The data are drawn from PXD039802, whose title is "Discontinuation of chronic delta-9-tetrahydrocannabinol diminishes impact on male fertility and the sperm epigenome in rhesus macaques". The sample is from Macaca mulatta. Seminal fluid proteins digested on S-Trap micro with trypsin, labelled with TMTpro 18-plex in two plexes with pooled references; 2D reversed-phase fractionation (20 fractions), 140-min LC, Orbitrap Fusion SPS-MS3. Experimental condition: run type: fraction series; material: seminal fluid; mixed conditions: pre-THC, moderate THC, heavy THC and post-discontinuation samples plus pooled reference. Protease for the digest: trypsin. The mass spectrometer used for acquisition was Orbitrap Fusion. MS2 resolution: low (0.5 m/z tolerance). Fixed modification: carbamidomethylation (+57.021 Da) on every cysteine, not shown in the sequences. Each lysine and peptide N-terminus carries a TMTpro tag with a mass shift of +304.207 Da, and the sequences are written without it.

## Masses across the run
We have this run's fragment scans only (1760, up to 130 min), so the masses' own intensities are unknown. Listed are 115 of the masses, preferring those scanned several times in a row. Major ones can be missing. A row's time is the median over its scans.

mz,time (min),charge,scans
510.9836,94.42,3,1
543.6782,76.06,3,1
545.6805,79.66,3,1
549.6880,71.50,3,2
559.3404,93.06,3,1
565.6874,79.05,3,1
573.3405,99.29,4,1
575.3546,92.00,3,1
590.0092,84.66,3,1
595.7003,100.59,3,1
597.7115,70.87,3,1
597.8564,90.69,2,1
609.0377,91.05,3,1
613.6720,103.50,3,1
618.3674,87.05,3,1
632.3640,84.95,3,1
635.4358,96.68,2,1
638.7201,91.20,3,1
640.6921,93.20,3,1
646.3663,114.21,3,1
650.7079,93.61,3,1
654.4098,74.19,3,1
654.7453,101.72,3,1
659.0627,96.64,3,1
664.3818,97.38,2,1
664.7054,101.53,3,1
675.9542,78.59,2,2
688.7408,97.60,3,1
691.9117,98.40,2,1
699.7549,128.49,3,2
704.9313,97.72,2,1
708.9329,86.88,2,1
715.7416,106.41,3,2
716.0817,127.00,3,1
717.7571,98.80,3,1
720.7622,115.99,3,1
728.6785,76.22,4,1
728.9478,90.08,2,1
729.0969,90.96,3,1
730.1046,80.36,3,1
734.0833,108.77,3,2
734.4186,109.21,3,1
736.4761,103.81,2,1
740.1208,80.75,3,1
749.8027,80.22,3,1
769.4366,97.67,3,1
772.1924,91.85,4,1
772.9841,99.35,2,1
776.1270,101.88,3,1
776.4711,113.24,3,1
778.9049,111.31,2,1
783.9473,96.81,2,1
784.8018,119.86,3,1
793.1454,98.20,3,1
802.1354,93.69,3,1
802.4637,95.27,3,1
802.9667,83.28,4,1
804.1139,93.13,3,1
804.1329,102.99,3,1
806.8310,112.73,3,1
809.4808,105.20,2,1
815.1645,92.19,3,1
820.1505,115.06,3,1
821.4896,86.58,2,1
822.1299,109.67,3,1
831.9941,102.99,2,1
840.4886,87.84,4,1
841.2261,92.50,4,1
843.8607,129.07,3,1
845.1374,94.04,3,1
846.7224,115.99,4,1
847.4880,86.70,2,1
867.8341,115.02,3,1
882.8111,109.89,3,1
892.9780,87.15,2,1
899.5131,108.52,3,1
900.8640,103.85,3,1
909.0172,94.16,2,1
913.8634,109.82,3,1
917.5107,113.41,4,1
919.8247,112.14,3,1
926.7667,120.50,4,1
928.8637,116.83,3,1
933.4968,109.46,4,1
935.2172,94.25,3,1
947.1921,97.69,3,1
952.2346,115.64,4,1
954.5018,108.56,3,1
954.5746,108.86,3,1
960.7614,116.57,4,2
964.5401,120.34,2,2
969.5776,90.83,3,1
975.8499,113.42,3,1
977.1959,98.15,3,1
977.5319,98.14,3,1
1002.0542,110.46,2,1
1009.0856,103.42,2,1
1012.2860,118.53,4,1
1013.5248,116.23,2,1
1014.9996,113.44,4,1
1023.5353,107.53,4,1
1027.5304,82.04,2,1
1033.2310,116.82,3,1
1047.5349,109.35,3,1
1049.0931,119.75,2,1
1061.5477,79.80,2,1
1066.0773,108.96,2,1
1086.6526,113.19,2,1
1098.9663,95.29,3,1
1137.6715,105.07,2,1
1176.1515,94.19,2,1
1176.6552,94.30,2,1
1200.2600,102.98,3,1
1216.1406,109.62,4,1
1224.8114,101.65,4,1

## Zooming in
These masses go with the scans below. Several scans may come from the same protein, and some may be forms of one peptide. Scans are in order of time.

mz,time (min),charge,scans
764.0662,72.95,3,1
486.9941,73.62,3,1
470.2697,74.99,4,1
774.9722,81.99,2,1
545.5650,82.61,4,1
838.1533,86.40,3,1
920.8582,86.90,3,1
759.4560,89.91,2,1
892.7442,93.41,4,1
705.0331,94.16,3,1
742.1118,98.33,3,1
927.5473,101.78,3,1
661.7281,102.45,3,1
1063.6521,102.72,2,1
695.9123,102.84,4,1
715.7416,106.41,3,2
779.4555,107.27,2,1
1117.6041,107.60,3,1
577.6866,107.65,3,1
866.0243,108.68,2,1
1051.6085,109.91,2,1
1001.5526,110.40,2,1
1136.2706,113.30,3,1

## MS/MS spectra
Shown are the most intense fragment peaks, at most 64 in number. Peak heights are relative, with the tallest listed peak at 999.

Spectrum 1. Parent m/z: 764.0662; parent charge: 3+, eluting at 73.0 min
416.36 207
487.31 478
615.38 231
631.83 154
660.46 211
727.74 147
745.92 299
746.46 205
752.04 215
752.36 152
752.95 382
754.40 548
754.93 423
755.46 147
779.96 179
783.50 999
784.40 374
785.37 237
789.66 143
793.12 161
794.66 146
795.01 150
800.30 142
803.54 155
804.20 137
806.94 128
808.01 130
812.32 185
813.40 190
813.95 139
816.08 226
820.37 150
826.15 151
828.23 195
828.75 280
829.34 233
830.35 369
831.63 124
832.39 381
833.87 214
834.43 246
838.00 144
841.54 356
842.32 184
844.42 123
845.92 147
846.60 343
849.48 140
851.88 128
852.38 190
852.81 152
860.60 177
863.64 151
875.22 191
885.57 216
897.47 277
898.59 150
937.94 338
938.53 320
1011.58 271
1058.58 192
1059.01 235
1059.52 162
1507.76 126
Ion assignments: 416.36 (y3 +QLR); 487.31 (y4 +A); 615.38 (y5 +Q); 783.50 (y7 +PA); 897.47 (y8 +N); 1011.58 (y9 +N); 816.08 (y15^2); 660.46 (b3 +EIL); 846.60 (b5 +SV); 1507.76 (b11); 754.40 (b11^2); 937.94 (b15^2); 1058.58 (b17^2 +QL); 806.94 (y15-H2O^2); 863.64 (y16-H2O^2); 784.40 (y7 M+1); 898.59 (y8 M+1)
Peptide matches:
1) EILSVDCSANNPAQAQLR	fairly confident
From: Clusterin (CLU, A0A5F7ZJ02)

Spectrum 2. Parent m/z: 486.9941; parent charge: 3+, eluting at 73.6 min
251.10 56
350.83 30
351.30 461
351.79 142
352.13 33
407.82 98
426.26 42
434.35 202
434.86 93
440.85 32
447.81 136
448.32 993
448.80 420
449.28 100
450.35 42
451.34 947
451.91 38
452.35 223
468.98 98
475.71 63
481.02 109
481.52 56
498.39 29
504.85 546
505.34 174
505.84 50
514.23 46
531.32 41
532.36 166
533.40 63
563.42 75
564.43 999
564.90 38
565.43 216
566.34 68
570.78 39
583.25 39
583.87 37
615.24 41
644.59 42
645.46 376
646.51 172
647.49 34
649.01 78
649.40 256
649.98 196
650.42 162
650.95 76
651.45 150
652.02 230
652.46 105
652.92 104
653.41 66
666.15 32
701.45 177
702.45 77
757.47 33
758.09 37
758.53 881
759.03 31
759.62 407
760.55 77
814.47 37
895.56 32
Ion assignments: 451.34 (y1 +K); 564.43 (y2 +L); 701.45 (y3 +H); 351.30 (y3^2); 814.47 (y4 +L); 407.82 (y4^2); 532.36 (b2 +NL); 645.46 (b3 +L); 758.53 (b4 +L); 895.56 (b5 +H); 448.32 (b5^2); 504.85 (b6^2 +L); 434.35 (y1-NH3); 481.02 (p-H2O^3); 533.40 (b2 M+1); 646.51 (b3 M+1); 702.45 (y3 M+1)
Peptide matches:
1) NLLLHLK	confident
From: Endoribonuclease LACTB2 (LACTB2, A0A5F7ZVN8)

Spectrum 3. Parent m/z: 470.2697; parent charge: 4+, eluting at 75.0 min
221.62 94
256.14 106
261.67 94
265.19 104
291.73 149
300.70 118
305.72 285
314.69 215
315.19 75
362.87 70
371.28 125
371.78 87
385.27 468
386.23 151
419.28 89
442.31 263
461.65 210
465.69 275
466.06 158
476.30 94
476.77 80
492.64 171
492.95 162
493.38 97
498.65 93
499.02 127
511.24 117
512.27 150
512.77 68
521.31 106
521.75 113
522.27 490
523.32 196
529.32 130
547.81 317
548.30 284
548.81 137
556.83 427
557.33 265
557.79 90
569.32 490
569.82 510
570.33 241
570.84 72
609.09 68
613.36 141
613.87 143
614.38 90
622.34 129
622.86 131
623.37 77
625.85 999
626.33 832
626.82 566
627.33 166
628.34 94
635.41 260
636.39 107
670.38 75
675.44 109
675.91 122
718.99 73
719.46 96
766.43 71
Ion assignments: 385.27 (y3 +PLR); 522.27 (y4 +H); 635.41 (y5 +I); 766.43 (y6 +M); 419.28 (y7^2 +A); 476.30 (y8^2 +N); 569.32 (y9^2 +W); 625.85 (y10^2 +L); 675.44 (y11^2 +V); 718.99 (y12^2 +S); 442.31 (b1 +H); 529.32 (b2 +S); 265.19 (b2^2); 371.28 (b4^2 +VL); 521.31 (b6^2 +WN); 556.83 (b7^2 +A); 622.34 (b8^2 +M); 547.81 (b7-H2O^2); 466.06 (p-H2O^4); 386.23 (y3 M+1); 523.32 (y4 M+1); 636.39 (y5 M+1)
Peptide matches:
1) HSVLWNAMIHPLR	confident
From: Sialate O-acetylesterase (EGK_07044, G7NCV8)

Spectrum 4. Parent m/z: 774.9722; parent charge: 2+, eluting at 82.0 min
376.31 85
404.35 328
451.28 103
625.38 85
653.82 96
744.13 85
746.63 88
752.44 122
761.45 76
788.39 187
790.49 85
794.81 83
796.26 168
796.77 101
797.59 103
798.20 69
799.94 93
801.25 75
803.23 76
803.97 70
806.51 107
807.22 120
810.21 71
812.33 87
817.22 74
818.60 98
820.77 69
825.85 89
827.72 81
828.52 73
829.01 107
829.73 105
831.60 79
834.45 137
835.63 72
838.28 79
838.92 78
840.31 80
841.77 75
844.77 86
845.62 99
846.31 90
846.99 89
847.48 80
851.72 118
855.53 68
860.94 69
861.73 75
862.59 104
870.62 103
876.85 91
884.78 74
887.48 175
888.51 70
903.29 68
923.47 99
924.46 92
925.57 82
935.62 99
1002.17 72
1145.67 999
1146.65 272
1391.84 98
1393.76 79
Ion assignments: 451.28 (y1 +K); 625.38 (y3 +SS); 788.39 (y4 +Y); 935.62 (y5 +F); 1145.67 (y7 +PI); 404.35 (b1 +V); 761.45 (b4 +PIF); 376.31 (a1); 1146.65 (y7 M+1)
Peptide matches:
1) VPIFYSSK	fairly confident
From: Complement component C6 (C6, F7HG52)

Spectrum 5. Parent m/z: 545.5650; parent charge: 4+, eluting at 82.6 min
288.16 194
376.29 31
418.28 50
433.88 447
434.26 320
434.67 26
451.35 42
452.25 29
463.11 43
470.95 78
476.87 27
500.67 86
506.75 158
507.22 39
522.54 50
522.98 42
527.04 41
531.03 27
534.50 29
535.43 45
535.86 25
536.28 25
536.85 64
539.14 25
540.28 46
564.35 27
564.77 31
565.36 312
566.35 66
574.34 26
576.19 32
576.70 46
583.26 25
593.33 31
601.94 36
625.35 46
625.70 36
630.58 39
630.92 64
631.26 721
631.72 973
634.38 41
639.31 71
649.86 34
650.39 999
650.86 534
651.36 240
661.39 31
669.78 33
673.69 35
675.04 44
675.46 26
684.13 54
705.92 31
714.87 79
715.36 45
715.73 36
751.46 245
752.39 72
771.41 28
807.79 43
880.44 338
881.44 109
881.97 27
Ion assignments: 288.16 (y2 +IR); 540.28 (y4 +HD); 639.31 (y5 +V); 650.39 (y8^2 +PMK); 433.88 (y8^3); 714.87 (y9^2 +E); 418.28 (b1 +L); 565.36 (b2 +F); 751.46 (b3 +W); 880.44 (b4 +E); 631.72 (b10^3); 566.35 (b2 M+1); 752.39 (b3 M+1)
Peptide matches:
1) LFWEPMKVHDIR	confident
From: a variant or close relative of Glutathione peroxidase (GPX5, F6Q074)

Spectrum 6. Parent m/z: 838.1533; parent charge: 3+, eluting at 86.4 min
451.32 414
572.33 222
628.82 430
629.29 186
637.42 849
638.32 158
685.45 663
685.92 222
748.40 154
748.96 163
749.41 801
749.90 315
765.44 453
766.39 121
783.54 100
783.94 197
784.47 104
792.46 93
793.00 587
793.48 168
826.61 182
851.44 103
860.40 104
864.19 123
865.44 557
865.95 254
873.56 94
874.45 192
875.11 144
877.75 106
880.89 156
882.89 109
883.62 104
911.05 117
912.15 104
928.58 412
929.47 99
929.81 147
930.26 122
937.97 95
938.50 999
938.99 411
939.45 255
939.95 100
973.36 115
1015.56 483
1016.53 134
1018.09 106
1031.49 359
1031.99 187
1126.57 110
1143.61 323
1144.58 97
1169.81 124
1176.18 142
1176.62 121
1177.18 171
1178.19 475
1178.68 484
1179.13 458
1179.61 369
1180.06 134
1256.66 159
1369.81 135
Ion assignments: 451.32 (y1 +K); 637.42 (y2 +W); 765.44 (y3 +Q); 928.58 (y4 +Y); 1015.56 (y5 +S); 1143.61 (y6 +Q); 628.82 (y7^2 +L); 749.90 (y9^2 +EL); 749.41 (b7^2); 793.00 (b8^2 +S); 874.45 (b9^2 +Y); 938.50 (b10^2 +Q); 1031.49 (b11^2 +W); 748.40 (y3-NH3); 783.94 (b8-H2O^2); 572.33 (y6^2 or b4^2); 685.45 (y8^2 or b6^2); 1126.57 (y6-NH3 or b4-NH3); 1256.66 (y7 or b5); 1369.81 (y8 or b6); 638.32 (y2 M+1); 766.39 (y3 M+1); 929.47 (y4 M+1); 1016.53 (y5 M+1); 1144.58 (y6 M+1)
Peptide matches:
1) KYNELLQSYQWK	confident
From: Clusterin (CLU, A0A5F7ZJ02)

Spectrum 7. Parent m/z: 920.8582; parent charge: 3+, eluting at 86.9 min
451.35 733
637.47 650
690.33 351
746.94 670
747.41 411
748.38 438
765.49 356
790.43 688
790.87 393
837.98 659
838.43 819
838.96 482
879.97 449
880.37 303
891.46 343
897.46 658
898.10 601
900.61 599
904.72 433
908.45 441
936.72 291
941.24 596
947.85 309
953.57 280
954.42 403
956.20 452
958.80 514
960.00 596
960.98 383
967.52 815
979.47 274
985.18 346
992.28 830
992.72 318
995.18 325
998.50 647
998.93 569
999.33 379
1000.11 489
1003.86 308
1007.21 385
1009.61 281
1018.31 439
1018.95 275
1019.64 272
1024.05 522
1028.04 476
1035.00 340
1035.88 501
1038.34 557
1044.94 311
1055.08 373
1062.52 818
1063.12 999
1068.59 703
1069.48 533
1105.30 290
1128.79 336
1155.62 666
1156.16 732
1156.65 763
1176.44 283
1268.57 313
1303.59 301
Ion assignments: 451.35 (y1 +K); 637.47 (y2 +W); 765.49 (y3 +Q); 880.37 (y4 +D); 967.52 (y5 +S); 1068.59 (y6 +T); 900.61 (b2 +KY); 746.94 (b8^2); 790.43 (b9^2 +S); 897.46 (b11^2 +LT); 941.24 (b12^2 +S); 998.50 (b13^2 +D); 1062.52 (b14^2 +Q); 1155.62 (b15^2 +W); 953.57 (b3-H2O); 1069.48 (y6 M+1)
Peptide matches:
1) KYAASSYLSLTSDQWK	confident
From: Ig-like domain-containing protein (F7GMK4)

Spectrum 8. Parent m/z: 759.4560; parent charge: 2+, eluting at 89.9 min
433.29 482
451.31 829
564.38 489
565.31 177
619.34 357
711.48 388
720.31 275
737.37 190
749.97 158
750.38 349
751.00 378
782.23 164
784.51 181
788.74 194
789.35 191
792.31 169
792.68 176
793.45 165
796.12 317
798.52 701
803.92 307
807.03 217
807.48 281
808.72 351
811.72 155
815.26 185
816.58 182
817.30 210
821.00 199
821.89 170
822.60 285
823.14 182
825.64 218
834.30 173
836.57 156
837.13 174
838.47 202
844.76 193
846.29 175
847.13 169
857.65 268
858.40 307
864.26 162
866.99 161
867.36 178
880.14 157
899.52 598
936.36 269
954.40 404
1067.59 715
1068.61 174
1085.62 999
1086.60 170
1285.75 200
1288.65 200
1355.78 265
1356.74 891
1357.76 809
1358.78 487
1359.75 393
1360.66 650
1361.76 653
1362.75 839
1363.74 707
Ion assignments: 451.31 (y1 +K); 564.38 (y2 +L); 711.48 (y3 +F); 798.52 (y4 +S); 899.52 (y5 +T); 1085.62 (y6 +W); 433.29 (b1 +Q); 619.34 (b2 +W); 720.31 (b3 +T); 807.48 (b4 +S); 954.40 (b5 +F); 1067.59 (b6 +L); 789.35 (b4-H2O); 750.38 (p-H2O^2); 565.31 (y2 M+1); 1086.60 (y6 M+1)
Peptide matches:
1) QWTSFLK	confident
From: Semaphorin-6A (EGK_16770, G7MVK9)

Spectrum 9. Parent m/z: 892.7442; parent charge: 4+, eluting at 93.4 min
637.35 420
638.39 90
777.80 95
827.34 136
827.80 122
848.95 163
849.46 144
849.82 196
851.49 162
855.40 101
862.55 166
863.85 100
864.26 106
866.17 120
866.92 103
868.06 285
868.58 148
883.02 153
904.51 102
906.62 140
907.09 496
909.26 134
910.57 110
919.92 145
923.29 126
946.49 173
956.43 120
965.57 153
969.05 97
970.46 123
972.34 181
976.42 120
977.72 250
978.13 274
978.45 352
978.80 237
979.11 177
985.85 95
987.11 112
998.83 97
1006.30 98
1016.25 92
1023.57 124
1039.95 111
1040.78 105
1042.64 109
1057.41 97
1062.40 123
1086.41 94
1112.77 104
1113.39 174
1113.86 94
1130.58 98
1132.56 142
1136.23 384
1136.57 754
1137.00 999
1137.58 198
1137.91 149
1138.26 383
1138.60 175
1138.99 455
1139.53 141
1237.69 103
Ion assignments: no ion series assigned
Peptide matches: no peptide assigned

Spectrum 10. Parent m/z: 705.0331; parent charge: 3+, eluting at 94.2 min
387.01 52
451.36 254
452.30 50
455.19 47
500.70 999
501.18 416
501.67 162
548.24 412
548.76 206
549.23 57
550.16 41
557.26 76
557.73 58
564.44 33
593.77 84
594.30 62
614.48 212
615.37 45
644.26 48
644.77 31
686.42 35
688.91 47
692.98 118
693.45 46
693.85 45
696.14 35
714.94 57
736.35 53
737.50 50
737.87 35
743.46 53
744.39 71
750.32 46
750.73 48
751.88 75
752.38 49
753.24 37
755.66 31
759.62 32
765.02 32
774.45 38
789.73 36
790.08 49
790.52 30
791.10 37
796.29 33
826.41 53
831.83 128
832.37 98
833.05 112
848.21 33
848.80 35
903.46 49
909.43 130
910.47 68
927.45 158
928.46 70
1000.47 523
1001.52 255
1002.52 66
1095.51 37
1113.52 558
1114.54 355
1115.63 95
Ion assignments: 451.36 (y1 +K); 614.48 (y2 +Y); 743.46 (y3 +E); 903.46 (y4 +C); 1000.47 (y5 +P); 500.70 (y5^2); 593.77 (y6^2 +W); 644.26 (y7^2 +T); 826.41 (b4); 927.45 (b5 +T); 1113.52 (b6 +W); 557.26 (b6^2); 750.32 (b9^2 +PCE); 831.83 (b10^2 +Y); 909.43 (b5-H2O); 1095.51 (b6-H2O); 548.24 (b6-H2O^2); 615.37 (y2 M+1); 910.47 (b5-H2O M+1); 928.46 (b5 M+1); 1001.52 (y5 M+1); 1114.54 (b6 M+1)
Peptide matches:
1) YAWTTWPCEYK	confident
From: Sialate O-acetylesterase (EGK_07044, G7NCV8)

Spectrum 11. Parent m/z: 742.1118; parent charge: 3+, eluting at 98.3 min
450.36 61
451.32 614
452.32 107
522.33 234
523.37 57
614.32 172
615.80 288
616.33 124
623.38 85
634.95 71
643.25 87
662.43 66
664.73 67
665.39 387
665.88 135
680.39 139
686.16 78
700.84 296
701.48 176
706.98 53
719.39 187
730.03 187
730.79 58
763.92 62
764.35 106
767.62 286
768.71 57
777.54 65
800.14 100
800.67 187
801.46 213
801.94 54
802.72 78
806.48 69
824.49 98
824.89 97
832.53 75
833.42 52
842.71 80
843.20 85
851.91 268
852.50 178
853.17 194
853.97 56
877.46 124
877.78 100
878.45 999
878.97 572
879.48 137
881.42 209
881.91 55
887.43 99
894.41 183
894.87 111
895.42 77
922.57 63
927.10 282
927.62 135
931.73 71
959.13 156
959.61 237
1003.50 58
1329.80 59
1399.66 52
Ion assignments: 451.32 (y1 +K); 522.33 (y2 +A); 623.38 (y3 +T); 680.39 (y4 +G); 824.49 (y6 +SG); 1003.50 (b7); 615.80 (b9^2 +NL); 1329.80 (b10 +V); 665.39 (b10^2); 700.84 (b11^2 +A); 801.46 (b14^2 +SGG); 851.91 (b15^2 +T); 887.43 (b16^2 +A); 662.43 (y4-H2O); 719.39 (y5-H2O); 806.48 (y6-H2O); 877.46 (y7-H2O); 763.92 (b13-H2O^2); 843.20 (b15-H2O^2); 878.97 (b16-H2O^2); 452.32 (y1 M+1); 523.37 (y2 M+1)
Peptide matches:
1) NLTSLGLNLVASGGTAK	confident
From: Bifunctional purine biosynthesis protein ATIC (ATIC, G7N8U6)

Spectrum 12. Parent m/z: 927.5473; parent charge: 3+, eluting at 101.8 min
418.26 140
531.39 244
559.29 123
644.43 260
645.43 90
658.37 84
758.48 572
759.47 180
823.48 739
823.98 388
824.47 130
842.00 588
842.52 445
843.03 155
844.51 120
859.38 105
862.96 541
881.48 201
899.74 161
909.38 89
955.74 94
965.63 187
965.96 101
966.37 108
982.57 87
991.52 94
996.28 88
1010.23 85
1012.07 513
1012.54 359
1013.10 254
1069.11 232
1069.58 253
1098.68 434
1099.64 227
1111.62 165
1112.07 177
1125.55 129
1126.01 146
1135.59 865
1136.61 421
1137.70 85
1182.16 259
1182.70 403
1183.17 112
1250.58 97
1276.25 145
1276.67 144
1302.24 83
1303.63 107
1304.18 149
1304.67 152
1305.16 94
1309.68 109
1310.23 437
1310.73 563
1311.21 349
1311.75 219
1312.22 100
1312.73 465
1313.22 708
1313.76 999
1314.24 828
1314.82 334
Ion assignments: 559.29 (y5); 658.37 (y6 +V); 844.51 (y8 +SV); 991.52 (y9 +F); 1135.59 (y11 +GS); 1250.58 (y12 +D); 842.00 (y13^2 +K); 899.74 (y14^2 +D); 1012.07 (y16^2 +PQ); 1069.58 (y17^2 +N); 1125.55 (y18^2 +L); 1182.16 (y19^2 +L); 418.26 (b1 +I); 531.39 (b2 +L); 644.43 (b3 +L); 758.48 (b4 +N); 1098.68 (b7 +PQD); 823.48 (b9^2 +KD); 1112.07 (b15^2); 1303.63 (b19^2); 965.63 (b6-H2O); 645.43 (b3 M+1); 759.47 (b4 M+1); 1099.64 (b7 M+1); 1136.61 (y11 M+1)
Peptide matches:
1) ILLNPQDKDGSFSVVITGLR	confident
From: Polymeric immunoglobulin receptor (PIGR, F6WY82)

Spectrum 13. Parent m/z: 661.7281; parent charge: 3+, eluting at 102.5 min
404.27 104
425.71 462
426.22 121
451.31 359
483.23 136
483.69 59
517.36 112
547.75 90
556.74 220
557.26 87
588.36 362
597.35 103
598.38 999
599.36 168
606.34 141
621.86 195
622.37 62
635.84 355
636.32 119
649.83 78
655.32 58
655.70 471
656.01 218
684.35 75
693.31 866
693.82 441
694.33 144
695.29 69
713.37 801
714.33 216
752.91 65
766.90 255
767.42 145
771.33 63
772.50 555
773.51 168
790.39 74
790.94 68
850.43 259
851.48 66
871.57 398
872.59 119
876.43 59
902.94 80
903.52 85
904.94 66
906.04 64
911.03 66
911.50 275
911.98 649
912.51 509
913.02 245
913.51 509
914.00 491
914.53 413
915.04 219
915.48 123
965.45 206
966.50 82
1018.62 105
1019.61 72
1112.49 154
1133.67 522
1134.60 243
Ion assignments: 451.31 (y1 +K); 598.38 (y2 +F); 713.37 (y3 +D); 850.43 (y4 +H); 425.71 (y4^2); 965.45 (y5 +D); 483.23 (y5^2); 1112.49 (y6 +F); 556.74 (y6^2); 606.34 (y7^2 +V); 790.39 (y11^2); 404.27 (b1 +V); 517.36 (b2 +L); 588.36 (b3 +A); 772.50 (b5 +AI); 871.57 (b6 +V); 1018.62 (b7 +F); 1133.67 (b8 +D); 635.84 (b9^2 +H); 693.31 (b10^2 +D); 766.90 (b11^2 +F); 547.75 (y6-H2O^2); 597.35 (y7-H2O^2); 684.35 (b10-H2O^2); 655.70 (p-H2O^3); 599.36 (y2 M+1); 714.33 (y3 M+1); 773.51 (b5 M+1); 851.48 (y4 M+1); 872.59 (b6 M+1); 966.50 (y5 M+1); 1019.61 (b7 M+1); 1134.60 (b8 M+1)
Peptide matches:
1) VLAAIVFDHDFK	confident
From: ATP binding cassette subfamily A member 15 (F7DC57)

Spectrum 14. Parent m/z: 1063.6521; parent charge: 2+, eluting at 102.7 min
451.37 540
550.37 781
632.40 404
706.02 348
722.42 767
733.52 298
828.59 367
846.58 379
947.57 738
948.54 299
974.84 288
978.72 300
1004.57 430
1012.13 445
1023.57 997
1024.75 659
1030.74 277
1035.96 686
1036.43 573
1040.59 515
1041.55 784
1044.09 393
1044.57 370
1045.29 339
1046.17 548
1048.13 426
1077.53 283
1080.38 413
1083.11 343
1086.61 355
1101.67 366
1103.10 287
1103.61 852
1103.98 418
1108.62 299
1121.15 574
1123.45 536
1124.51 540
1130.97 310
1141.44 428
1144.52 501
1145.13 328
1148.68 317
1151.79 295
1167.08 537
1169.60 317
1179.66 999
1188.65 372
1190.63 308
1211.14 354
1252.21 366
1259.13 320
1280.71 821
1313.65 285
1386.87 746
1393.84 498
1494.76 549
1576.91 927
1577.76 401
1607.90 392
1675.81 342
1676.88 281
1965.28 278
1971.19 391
Ion assignments: 451.37 (y1 +K); 550.37 (y2 +V); 722.42 (y4 +GD); 1023.57 (y7 +STL); 1179.66 (y9 +GV); 1280.71 (y10 +T); 1393.84 (y11 +L); 1494.76 (y12 +T); 1607.90 (y13 +L); 632.40 (b3 +TIL); 733.52 (b4 +T); 846.58 (b5 +L); 947.57 (b6 +T); 1004.57 (b7 +G); 1103.61 (b8 +V); 1190.63 (b9 +S); 1576.91 (b13); 1675.81 (b14 +V); 828.59 (b5-H2O); 1386.87 (b11-H2O); 948.54 (b6 M+1); 1024.75 (y7 M+1); 1577.76 (b13 M+1); 1676.88 (b14 M+1)
Peptide matches:
1) TILTLTGVSTLGDVK	confident
From: Glycerol-3-phosphate phosphatase (PGP, A0A5F7ZS74)

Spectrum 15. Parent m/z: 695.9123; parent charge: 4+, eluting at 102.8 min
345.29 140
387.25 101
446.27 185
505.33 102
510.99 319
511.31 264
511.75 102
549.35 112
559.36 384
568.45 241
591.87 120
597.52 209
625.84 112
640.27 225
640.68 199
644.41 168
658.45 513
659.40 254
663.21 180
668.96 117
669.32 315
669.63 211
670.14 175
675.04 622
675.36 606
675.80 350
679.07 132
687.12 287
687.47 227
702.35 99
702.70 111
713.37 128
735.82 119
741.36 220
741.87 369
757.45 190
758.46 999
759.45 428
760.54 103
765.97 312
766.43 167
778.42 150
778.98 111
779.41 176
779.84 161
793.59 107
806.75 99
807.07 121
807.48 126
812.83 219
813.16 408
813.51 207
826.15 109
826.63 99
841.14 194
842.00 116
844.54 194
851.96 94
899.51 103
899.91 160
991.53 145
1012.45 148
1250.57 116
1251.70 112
Same neutral mass as scan 12, at another charge. The peaks in common include that scan's b3, b4, y5, y6, y8, y9, y12 and y14^2.
Ion assignments: 345.29 (y3 +GLR); 446.27 (y4 +T); 559.36 (y5 +I); 658.45 (y6 +V); 757.45 (y7 +V); 844.54 (y8 +S); 991.53 (y9 +F); 568.45 (y11^2 +GS); 1250.57 (y12 +D); 625.84 (y12^2); 899.91 (y14^2 +DK); 675.04 (y16^3 +PQ); 713.37 (y17^3 +N); 644.41 (b3 +ILL); 758.46 (b4 +N); 765.97 (b8^2); 851.96 (b10^2 +DG); 1012.45 (y16^2 or b13^2); 659.40 (y6 M+1); 759.45 (b4 M+1); 1251.70 (y12 M+1)
Peptide matches:
1) ILLNPQDKDGSFSVVITGLR	confident
From: Polymeric immunoglobulin receptor (PIGR, F6WY82)

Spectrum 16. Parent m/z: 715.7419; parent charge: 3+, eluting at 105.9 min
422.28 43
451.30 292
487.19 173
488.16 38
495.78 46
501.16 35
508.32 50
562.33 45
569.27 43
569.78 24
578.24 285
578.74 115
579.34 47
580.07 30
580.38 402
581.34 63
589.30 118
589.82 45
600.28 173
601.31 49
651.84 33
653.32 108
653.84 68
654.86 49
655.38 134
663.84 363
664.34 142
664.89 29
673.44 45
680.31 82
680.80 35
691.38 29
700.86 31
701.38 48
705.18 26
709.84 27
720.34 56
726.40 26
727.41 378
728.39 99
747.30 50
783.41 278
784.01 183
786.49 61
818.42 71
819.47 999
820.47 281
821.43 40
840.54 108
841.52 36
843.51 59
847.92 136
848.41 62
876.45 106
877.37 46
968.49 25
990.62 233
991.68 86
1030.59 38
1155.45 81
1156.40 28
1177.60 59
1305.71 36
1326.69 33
Ion assignments: 451.30 (y1 +K); 580.38 (y2 +E); 727.41 (y3 +F); 840.54 (y4 +L); 968.49 (y5 +Q); 1326.69 (y8 +PNF); 663.84 (y8^2); 720.34 (b5); 819.47 (b6 +V); 1030.59 (b8 +PN); 1177.60 (b9 +F); 589.30 (b9^2); 1305.71 (b10 +Q); 653.32 (b10^2); 783.41 (b12^2 +LF); 847.92 (b13^2 +E); 562.33 (y2-H2O); 700.86 (b11-H2O^2); 581.34 (y2 M+1); 728.39 (y3 M+1); 820.47 (b6 M+1); 841.52 (y4 M+1)
Peptide matches:
1) PGGGFVPNFQLFEK	confident
From: Glutathione peroxidase (GPX5, F6Q074)

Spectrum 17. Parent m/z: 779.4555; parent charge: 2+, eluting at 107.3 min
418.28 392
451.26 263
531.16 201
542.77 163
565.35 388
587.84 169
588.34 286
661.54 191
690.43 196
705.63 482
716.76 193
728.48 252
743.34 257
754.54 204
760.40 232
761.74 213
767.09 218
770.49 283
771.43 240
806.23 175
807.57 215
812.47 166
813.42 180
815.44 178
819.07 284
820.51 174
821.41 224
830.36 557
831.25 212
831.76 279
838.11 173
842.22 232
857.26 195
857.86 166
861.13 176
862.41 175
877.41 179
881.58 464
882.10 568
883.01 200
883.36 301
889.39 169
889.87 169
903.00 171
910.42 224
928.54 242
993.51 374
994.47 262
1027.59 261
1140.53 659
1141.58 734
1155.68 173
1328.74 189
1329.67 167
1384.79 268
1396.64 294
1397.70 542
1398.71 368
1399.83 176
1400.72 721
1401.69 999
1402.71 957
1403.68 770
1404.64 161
Ion assignments: 531.16 (y5); 743.34 (y7 +LV); 830.36 (y8 +S); 993.51 (y9 +Y); 1140.53 (y10 +F); 418.28 (b1 +L); 565.35 (b2 +F); 728.48 (b3 +Y); 815.44 (b4 +S); 928.54 (b5 +L); 1027.59 (b6 +V); 1155.68 (b8 +GA); 812.47 (y8-H2O); 813.42 (y8-NH3); 910.42 (b5-H2O); 770.49 (p-H2O^2); 831.25 (y8 M+1); 994.47 (y9 M+1)
Peptide matches:
1) LFYSLVGAVER	confident
From: Calaxin (CLXN, F7C9E2)

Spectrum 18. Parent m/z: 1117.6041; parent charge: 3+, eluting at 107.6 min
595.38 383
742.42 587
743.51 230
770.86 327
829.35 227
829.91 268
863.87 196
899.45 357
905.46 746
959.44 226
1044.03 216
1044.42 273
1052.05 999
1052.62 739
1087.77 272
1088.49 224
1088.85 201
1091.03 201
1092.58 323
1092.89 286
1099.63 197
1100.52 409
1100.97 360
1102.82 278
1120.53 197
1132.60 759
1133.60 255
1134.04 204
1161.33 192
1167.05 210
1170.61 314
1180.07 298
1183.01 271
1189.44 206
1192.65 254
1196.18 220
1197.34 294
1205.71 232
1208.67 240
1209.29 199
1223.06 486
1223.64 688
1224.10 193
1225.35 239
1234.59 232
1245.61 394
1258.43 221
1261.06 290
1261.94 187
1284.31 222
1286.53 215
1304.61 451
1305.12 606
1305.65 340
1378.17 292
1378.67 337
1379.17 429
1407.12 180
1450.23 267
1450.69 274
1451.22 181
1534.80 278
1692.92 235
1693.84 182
Ion assignments: no ion series assigned
Peptide matches: none found

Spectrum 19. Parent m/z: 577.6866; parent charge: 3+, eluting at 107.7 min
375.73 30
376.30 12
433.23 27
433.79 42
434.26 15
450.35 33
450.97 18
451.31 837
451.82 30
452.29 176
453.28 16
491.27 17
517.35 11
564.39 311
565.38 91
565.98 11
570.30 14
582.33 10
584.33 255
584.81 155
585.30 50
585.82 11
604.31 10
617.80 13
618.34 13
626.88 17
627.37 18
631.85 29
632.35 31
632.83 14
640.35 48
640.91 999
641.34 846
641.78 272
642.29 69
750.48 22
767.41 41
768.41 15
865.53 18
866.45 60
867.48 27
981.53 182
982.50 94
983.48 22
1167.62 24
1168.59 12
Ion assignments: 451.31 (y1 +K); 564.39 (y2 +I); 750.48 (y3 +W); 865.53 (y4 +D); 767.41 (b4); 866.45 (b5 +V); 981.53 (b6 +D); 1167.62 (b7 +W); 584.33 (b7^2); 640.91 (b8^2 +I); 631.85 (b8-H2O^2); 565.38 (y2 M+1); 768.41 (b4 M+1); 867.48 (b5 M+1); 982.50 (b6 M+1); 1168.59 (b7 M+1)
Peptide matches:
1) VLSYVDWIK	confident
From: Complement C1r subcomponent-like protein (C1RL, H9EXP2)

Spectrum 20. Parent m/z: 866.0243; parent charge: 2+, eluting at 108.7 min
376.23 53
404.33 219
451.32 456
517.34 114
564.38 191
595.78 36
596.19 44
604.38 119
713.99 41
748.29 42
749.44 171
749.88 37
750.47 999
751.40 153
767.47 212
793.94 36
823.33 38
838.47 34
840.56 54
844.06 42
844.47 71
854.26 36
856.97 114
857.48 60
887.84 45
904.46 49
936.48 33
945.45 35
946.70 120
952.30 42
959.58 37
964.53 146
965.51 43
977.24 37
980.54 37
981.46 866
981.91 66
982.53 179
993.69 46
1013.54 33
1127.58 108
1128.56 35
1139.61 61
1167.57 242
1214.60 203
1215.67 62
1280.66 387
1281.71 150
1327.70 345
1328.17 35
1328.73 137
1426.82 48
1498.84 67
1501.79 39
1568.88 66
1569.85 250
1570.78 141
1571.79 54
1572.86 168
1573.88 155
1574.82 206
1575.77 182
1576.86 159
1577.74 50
Same neutral mass as scan 19, in a different charge state. Recurring here: that scan's b4, b6, b7, y1, y2 and y3.
Ion assignments: 451.32 (y1 +K); 564.38 (y2 +I); 750.47 (y3 +W); 964.53 (y5 +VD); 1127.58 (y6 +Y); 1214.60 (y7 +S); 1327.70 (y8 +L); 404.33 (b1 +V); 517.34 (b2 +L); 604.38 (b3 +S); 767.47 (b4 +Y); 981.46 (b6 +VD); 1167.57 (b7 +W); 1280.66 (b8 +I); 749.44 (b4-H2O); 376.23 (a1); 838.47 (a5); 1139.61 (a7); 856.97 (p-H2O^2); 751.40 (y3 M+1); 965.51 (y5 M+1); 1128.56 (y6 M+1); 1215.67 (y7 M+1); 1281.71 (b8 M+1)
Peptide matches:
1) VLSYVDWIK	confident
From: Complement C1r subcomponent-like protein (C1RL, H9EXP2)

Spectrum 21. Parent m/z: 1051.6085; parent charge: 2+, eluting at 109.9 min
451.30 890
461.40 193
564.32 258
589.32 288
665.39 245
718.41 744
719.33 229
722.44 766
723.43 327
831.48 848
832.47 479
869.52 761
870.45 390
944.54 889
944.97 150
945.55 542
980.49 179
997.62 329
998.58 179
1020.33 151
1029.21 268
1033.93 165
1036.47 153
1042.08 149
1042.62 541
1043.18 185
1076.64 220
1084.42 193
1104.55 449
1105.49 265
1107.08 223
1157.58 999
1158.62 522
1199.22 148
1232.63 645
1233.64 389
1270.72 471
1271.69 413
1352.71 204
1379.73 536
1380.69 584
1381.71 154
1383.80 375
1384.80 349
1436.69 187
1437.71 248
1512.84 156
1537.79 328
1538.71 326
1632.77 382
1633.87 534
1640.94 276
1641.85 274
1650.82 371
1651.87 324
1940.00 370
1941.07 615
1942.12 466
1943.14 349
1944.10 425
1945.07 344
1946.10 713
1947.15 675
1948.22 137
Ion assignments: 451.30 (y1 +K); 564.32 (y2 +L); 665.39 (y3 +T); 722.44 (y4 +G); 869.52 (y5 +F); 997.62 (y6 +Q); 1157.58 (y7 +C); 1270.72 (y8 +L); 1383.80 (y9 +L); 1512.84 (y10 +E); 1640.94 (y11 +Q); 461.40 (b2 +GV); 589.32 (b3 +Q); 718.41 (b4 +E); 831.48 (b5 +L); 944.54 (b6 +L); 1104.55 (b7 +C); 1232.63 (b8 +Q); 1379.73 (b9 +F); 1436.69 (b10 +G); 1537.79 (b11 +T); 1650.82 (b12 +L); 980.49 (y6-NH3); 1633.87 (b12-NH3); 1076.64 (a7); 1042.08 (p-H2O^2); 719.33 (b4 M+1); 723.43 (y4 M+1); 832.47 (b5 M+1); 870.45 (y5 M+1); 998.58 (y6 M+1); 1105.49 (b7 M+1); 1158.62 (y7 M+1); 1233.64 (b8 M+1); 1271.69 (y8 M+1); 1384.80 (y9 M+1); 1538.71 (b11 M+1); 1641.85 (y11 M+1); 1651.87 (b12 M+1)
Peptide matches:
1) GVQELLCQFGTLK at M+1	confident
From: CD177 molecule (CD177, F7H098)

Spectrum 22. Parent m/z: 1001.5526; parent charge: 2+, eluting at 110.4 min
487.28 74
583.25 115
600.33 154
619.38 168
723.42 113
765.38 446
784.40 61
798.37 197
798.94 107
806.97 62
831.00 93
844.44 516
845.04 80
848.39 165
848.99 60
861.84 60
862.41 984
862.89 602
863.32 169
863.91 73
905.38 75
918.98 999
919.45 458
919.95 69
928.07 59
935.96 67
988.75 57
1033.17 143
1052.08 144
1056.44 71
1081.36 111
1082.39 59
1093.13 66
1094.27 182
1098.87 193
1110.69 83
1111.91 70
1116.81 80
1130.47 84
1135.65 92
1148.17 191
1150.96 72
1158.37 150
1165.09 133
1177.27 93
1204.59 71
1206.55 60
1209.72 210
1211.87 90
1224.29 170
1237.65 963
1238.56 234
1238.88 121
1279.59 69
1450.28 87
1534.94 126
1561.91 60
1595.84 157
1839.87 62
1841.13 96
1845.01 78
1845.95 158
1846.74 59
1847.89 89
Ion assignments: 765.38 (y6); 1279.59 (y12); 1534.94 (y14 +VR); 723.42 (b3 +YVR); 1237.65 (b9); 619.38 (b9^2); 1595.84 (b12 +PNF); 798.37 (b12^2); 862.41 (b13^2 +Q); 918.98 (b14^2 +L); 1110.69 (a8); 1209.72 (a9); 1238.56 (b9 M+1)
Peptide matches:
1) YVRPGGGFVPNFQLF	leaning
From: Glutathione peroxidase (GPX5, F6Q074), if the peptide is right

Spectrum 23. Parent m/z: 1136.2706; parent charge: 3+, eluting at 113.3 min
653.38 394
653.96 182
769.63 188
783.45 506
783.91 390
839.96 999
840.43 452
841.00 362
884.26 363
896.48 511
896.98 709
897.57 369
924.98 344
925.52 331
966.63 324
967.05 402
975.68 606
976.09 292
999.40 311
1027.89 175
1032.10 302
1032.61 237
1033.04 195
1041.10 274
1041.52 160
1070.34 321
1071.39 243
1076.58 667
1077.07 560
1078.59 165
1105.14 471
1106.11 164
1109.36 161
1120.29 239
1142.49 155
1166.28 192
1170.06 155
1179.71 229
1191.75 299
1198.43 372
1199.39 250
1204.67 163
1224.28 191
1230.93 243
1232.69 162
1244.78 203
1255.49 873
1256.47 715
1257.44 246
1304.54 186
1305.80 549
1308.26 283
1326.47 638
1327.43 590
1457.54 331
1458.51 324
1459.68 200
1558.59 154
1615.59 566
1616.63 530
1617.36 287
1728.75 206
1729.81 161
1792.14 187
Ion assignments: 884.26 (y6); 999.40 (y7 +D); 1070.34 (y8 +A); 1198.43 (y10 +GA); 1255.49 (y11 +G); 1326.47 (y12 +A); 1457.54 (y13 +M); 1558.59 (y14 +T); 1615.59 (y15 +G); 1728.75 (y16 +L); 1078.59 (b4); 1191.75 (b5 +I); 1305.80 (b6 +N); 653.38 (b6^2); 783.45 (b8^2 +PY); 839.96 (b9^2 +L); 1792.14 (b10 +L); 896.98 (b10^2); 924.98 (b11^2 +G); 975.68 (b12^2 +T); 1041.10 (b13^2 +M); 1076.58 (b14^2 +A); 1105.14 (b15^2 +G); 1204.67 (b18^2 +GAA); 1032.10 (b13-H2O^2); 1071.39 (y8 M+1); 1199.39 (y10 M+1); 1256.47 (y11 M+1); 1327.43 (y12 M+1); 1458.51 (y13 M+1); 1616.63 (y15 M+1); 1729.81 (y16 M+1)
Peptide matches:
1) KVIEINPYLLGTMAGGAADCSFWER	confident
From: Proteasome subunit beta (PSMB5, G7MX33)

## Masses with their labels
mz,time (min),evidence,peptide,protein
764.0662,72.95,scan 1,EILSVDCSANNPAQAQLR,CLU
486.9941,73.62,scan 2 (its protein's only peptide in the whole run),NLLLHLK,LACTB2 (rests on one peptide)
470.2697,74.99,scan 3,HSVLWNAMIHPLR,Sialate O-acetylesterase (G7NCV8)
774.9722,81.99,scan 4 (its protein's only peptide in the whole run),VPIFYSSK,Complement component C6 (F7HG52) (rests on one peptide)
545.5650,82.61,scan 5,LFWEPMKVHDIR,a variant or close relative of GPX5
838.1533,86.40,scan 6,KYNELLQSYQWK,CLU
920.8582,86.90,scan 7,KYAASSYLSLTSDQWK,Ig-like domain-containing protein (F7GMK4)
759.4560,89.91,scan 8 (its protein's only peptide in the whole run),QWTSFLK,Semaphorin-6A (G7MVK9) (rests on one peptide)
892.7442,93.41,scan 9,unknown,-
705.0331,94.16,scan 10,YAWTTWPCEYK,Sialate O-acetylesterase (G7NCV8)
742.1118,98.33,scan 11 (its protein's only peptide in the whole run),NLTSLGLNLVASGGTAK,ATIC (rests on one peptide)
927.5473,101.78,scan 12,ILLNPQDKDGSFSVVITGLR,PIGR
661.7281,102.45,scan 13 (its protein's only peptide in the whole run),VLAAIVFDHDFK,ATP binding cassette subfamily A member 15 (F7DC57) (rests on one peptide)
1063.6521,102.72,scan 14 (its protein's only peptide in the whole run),TILTLTGVSTLGDVK,PGP (rests on one peptide)
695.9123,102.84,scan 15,ILLNPQDKDGSFSVVITGLR,PIGR
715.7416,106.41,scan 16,PGGGFVPNFQLFEK,GPX5
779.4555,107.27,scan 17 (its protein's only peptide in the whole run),LFYSLVGAVER,CLXN (rests on one peptide)
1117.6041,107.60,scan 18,unknown,-
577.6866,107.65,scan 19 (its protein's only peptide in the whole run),VLSYVDWIK,C1RL (rests on one peptide)
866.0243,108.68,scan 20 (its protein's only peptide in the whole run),VLSYVDWIK,C1RL (rests on one peptide)
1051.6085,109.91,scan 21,GVQELLCQFGTLK at M+1,CD177
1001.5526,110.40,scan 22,YVRPGGGFVPNFQLF (uncertain),"GPX5, if the peptide is right"
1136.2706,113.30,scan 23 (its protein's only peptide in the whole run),KVIEINPYLLGTMAGGAADCSFWER,PSMB5 (rests on one peptide)

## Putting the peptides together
- Scans 1 and 6: 2 peptides of Clusterin (CLU, A0A5F7ZJ02). These scans cover residues 347-364 and 380-391 of its 489 residues.
- Scans 3 and 10: 2 peptides of Sialate O-acetylesterase (EGK_07044, G7NCV8). These scans cover residues 306-318 and 532-542 of its 575 residues.
- Scans 5 and 16: 2 peptides of Glutathione peroxidase (GPX5, F6Q074) or of its close relatives. Scan 22 may belong here too.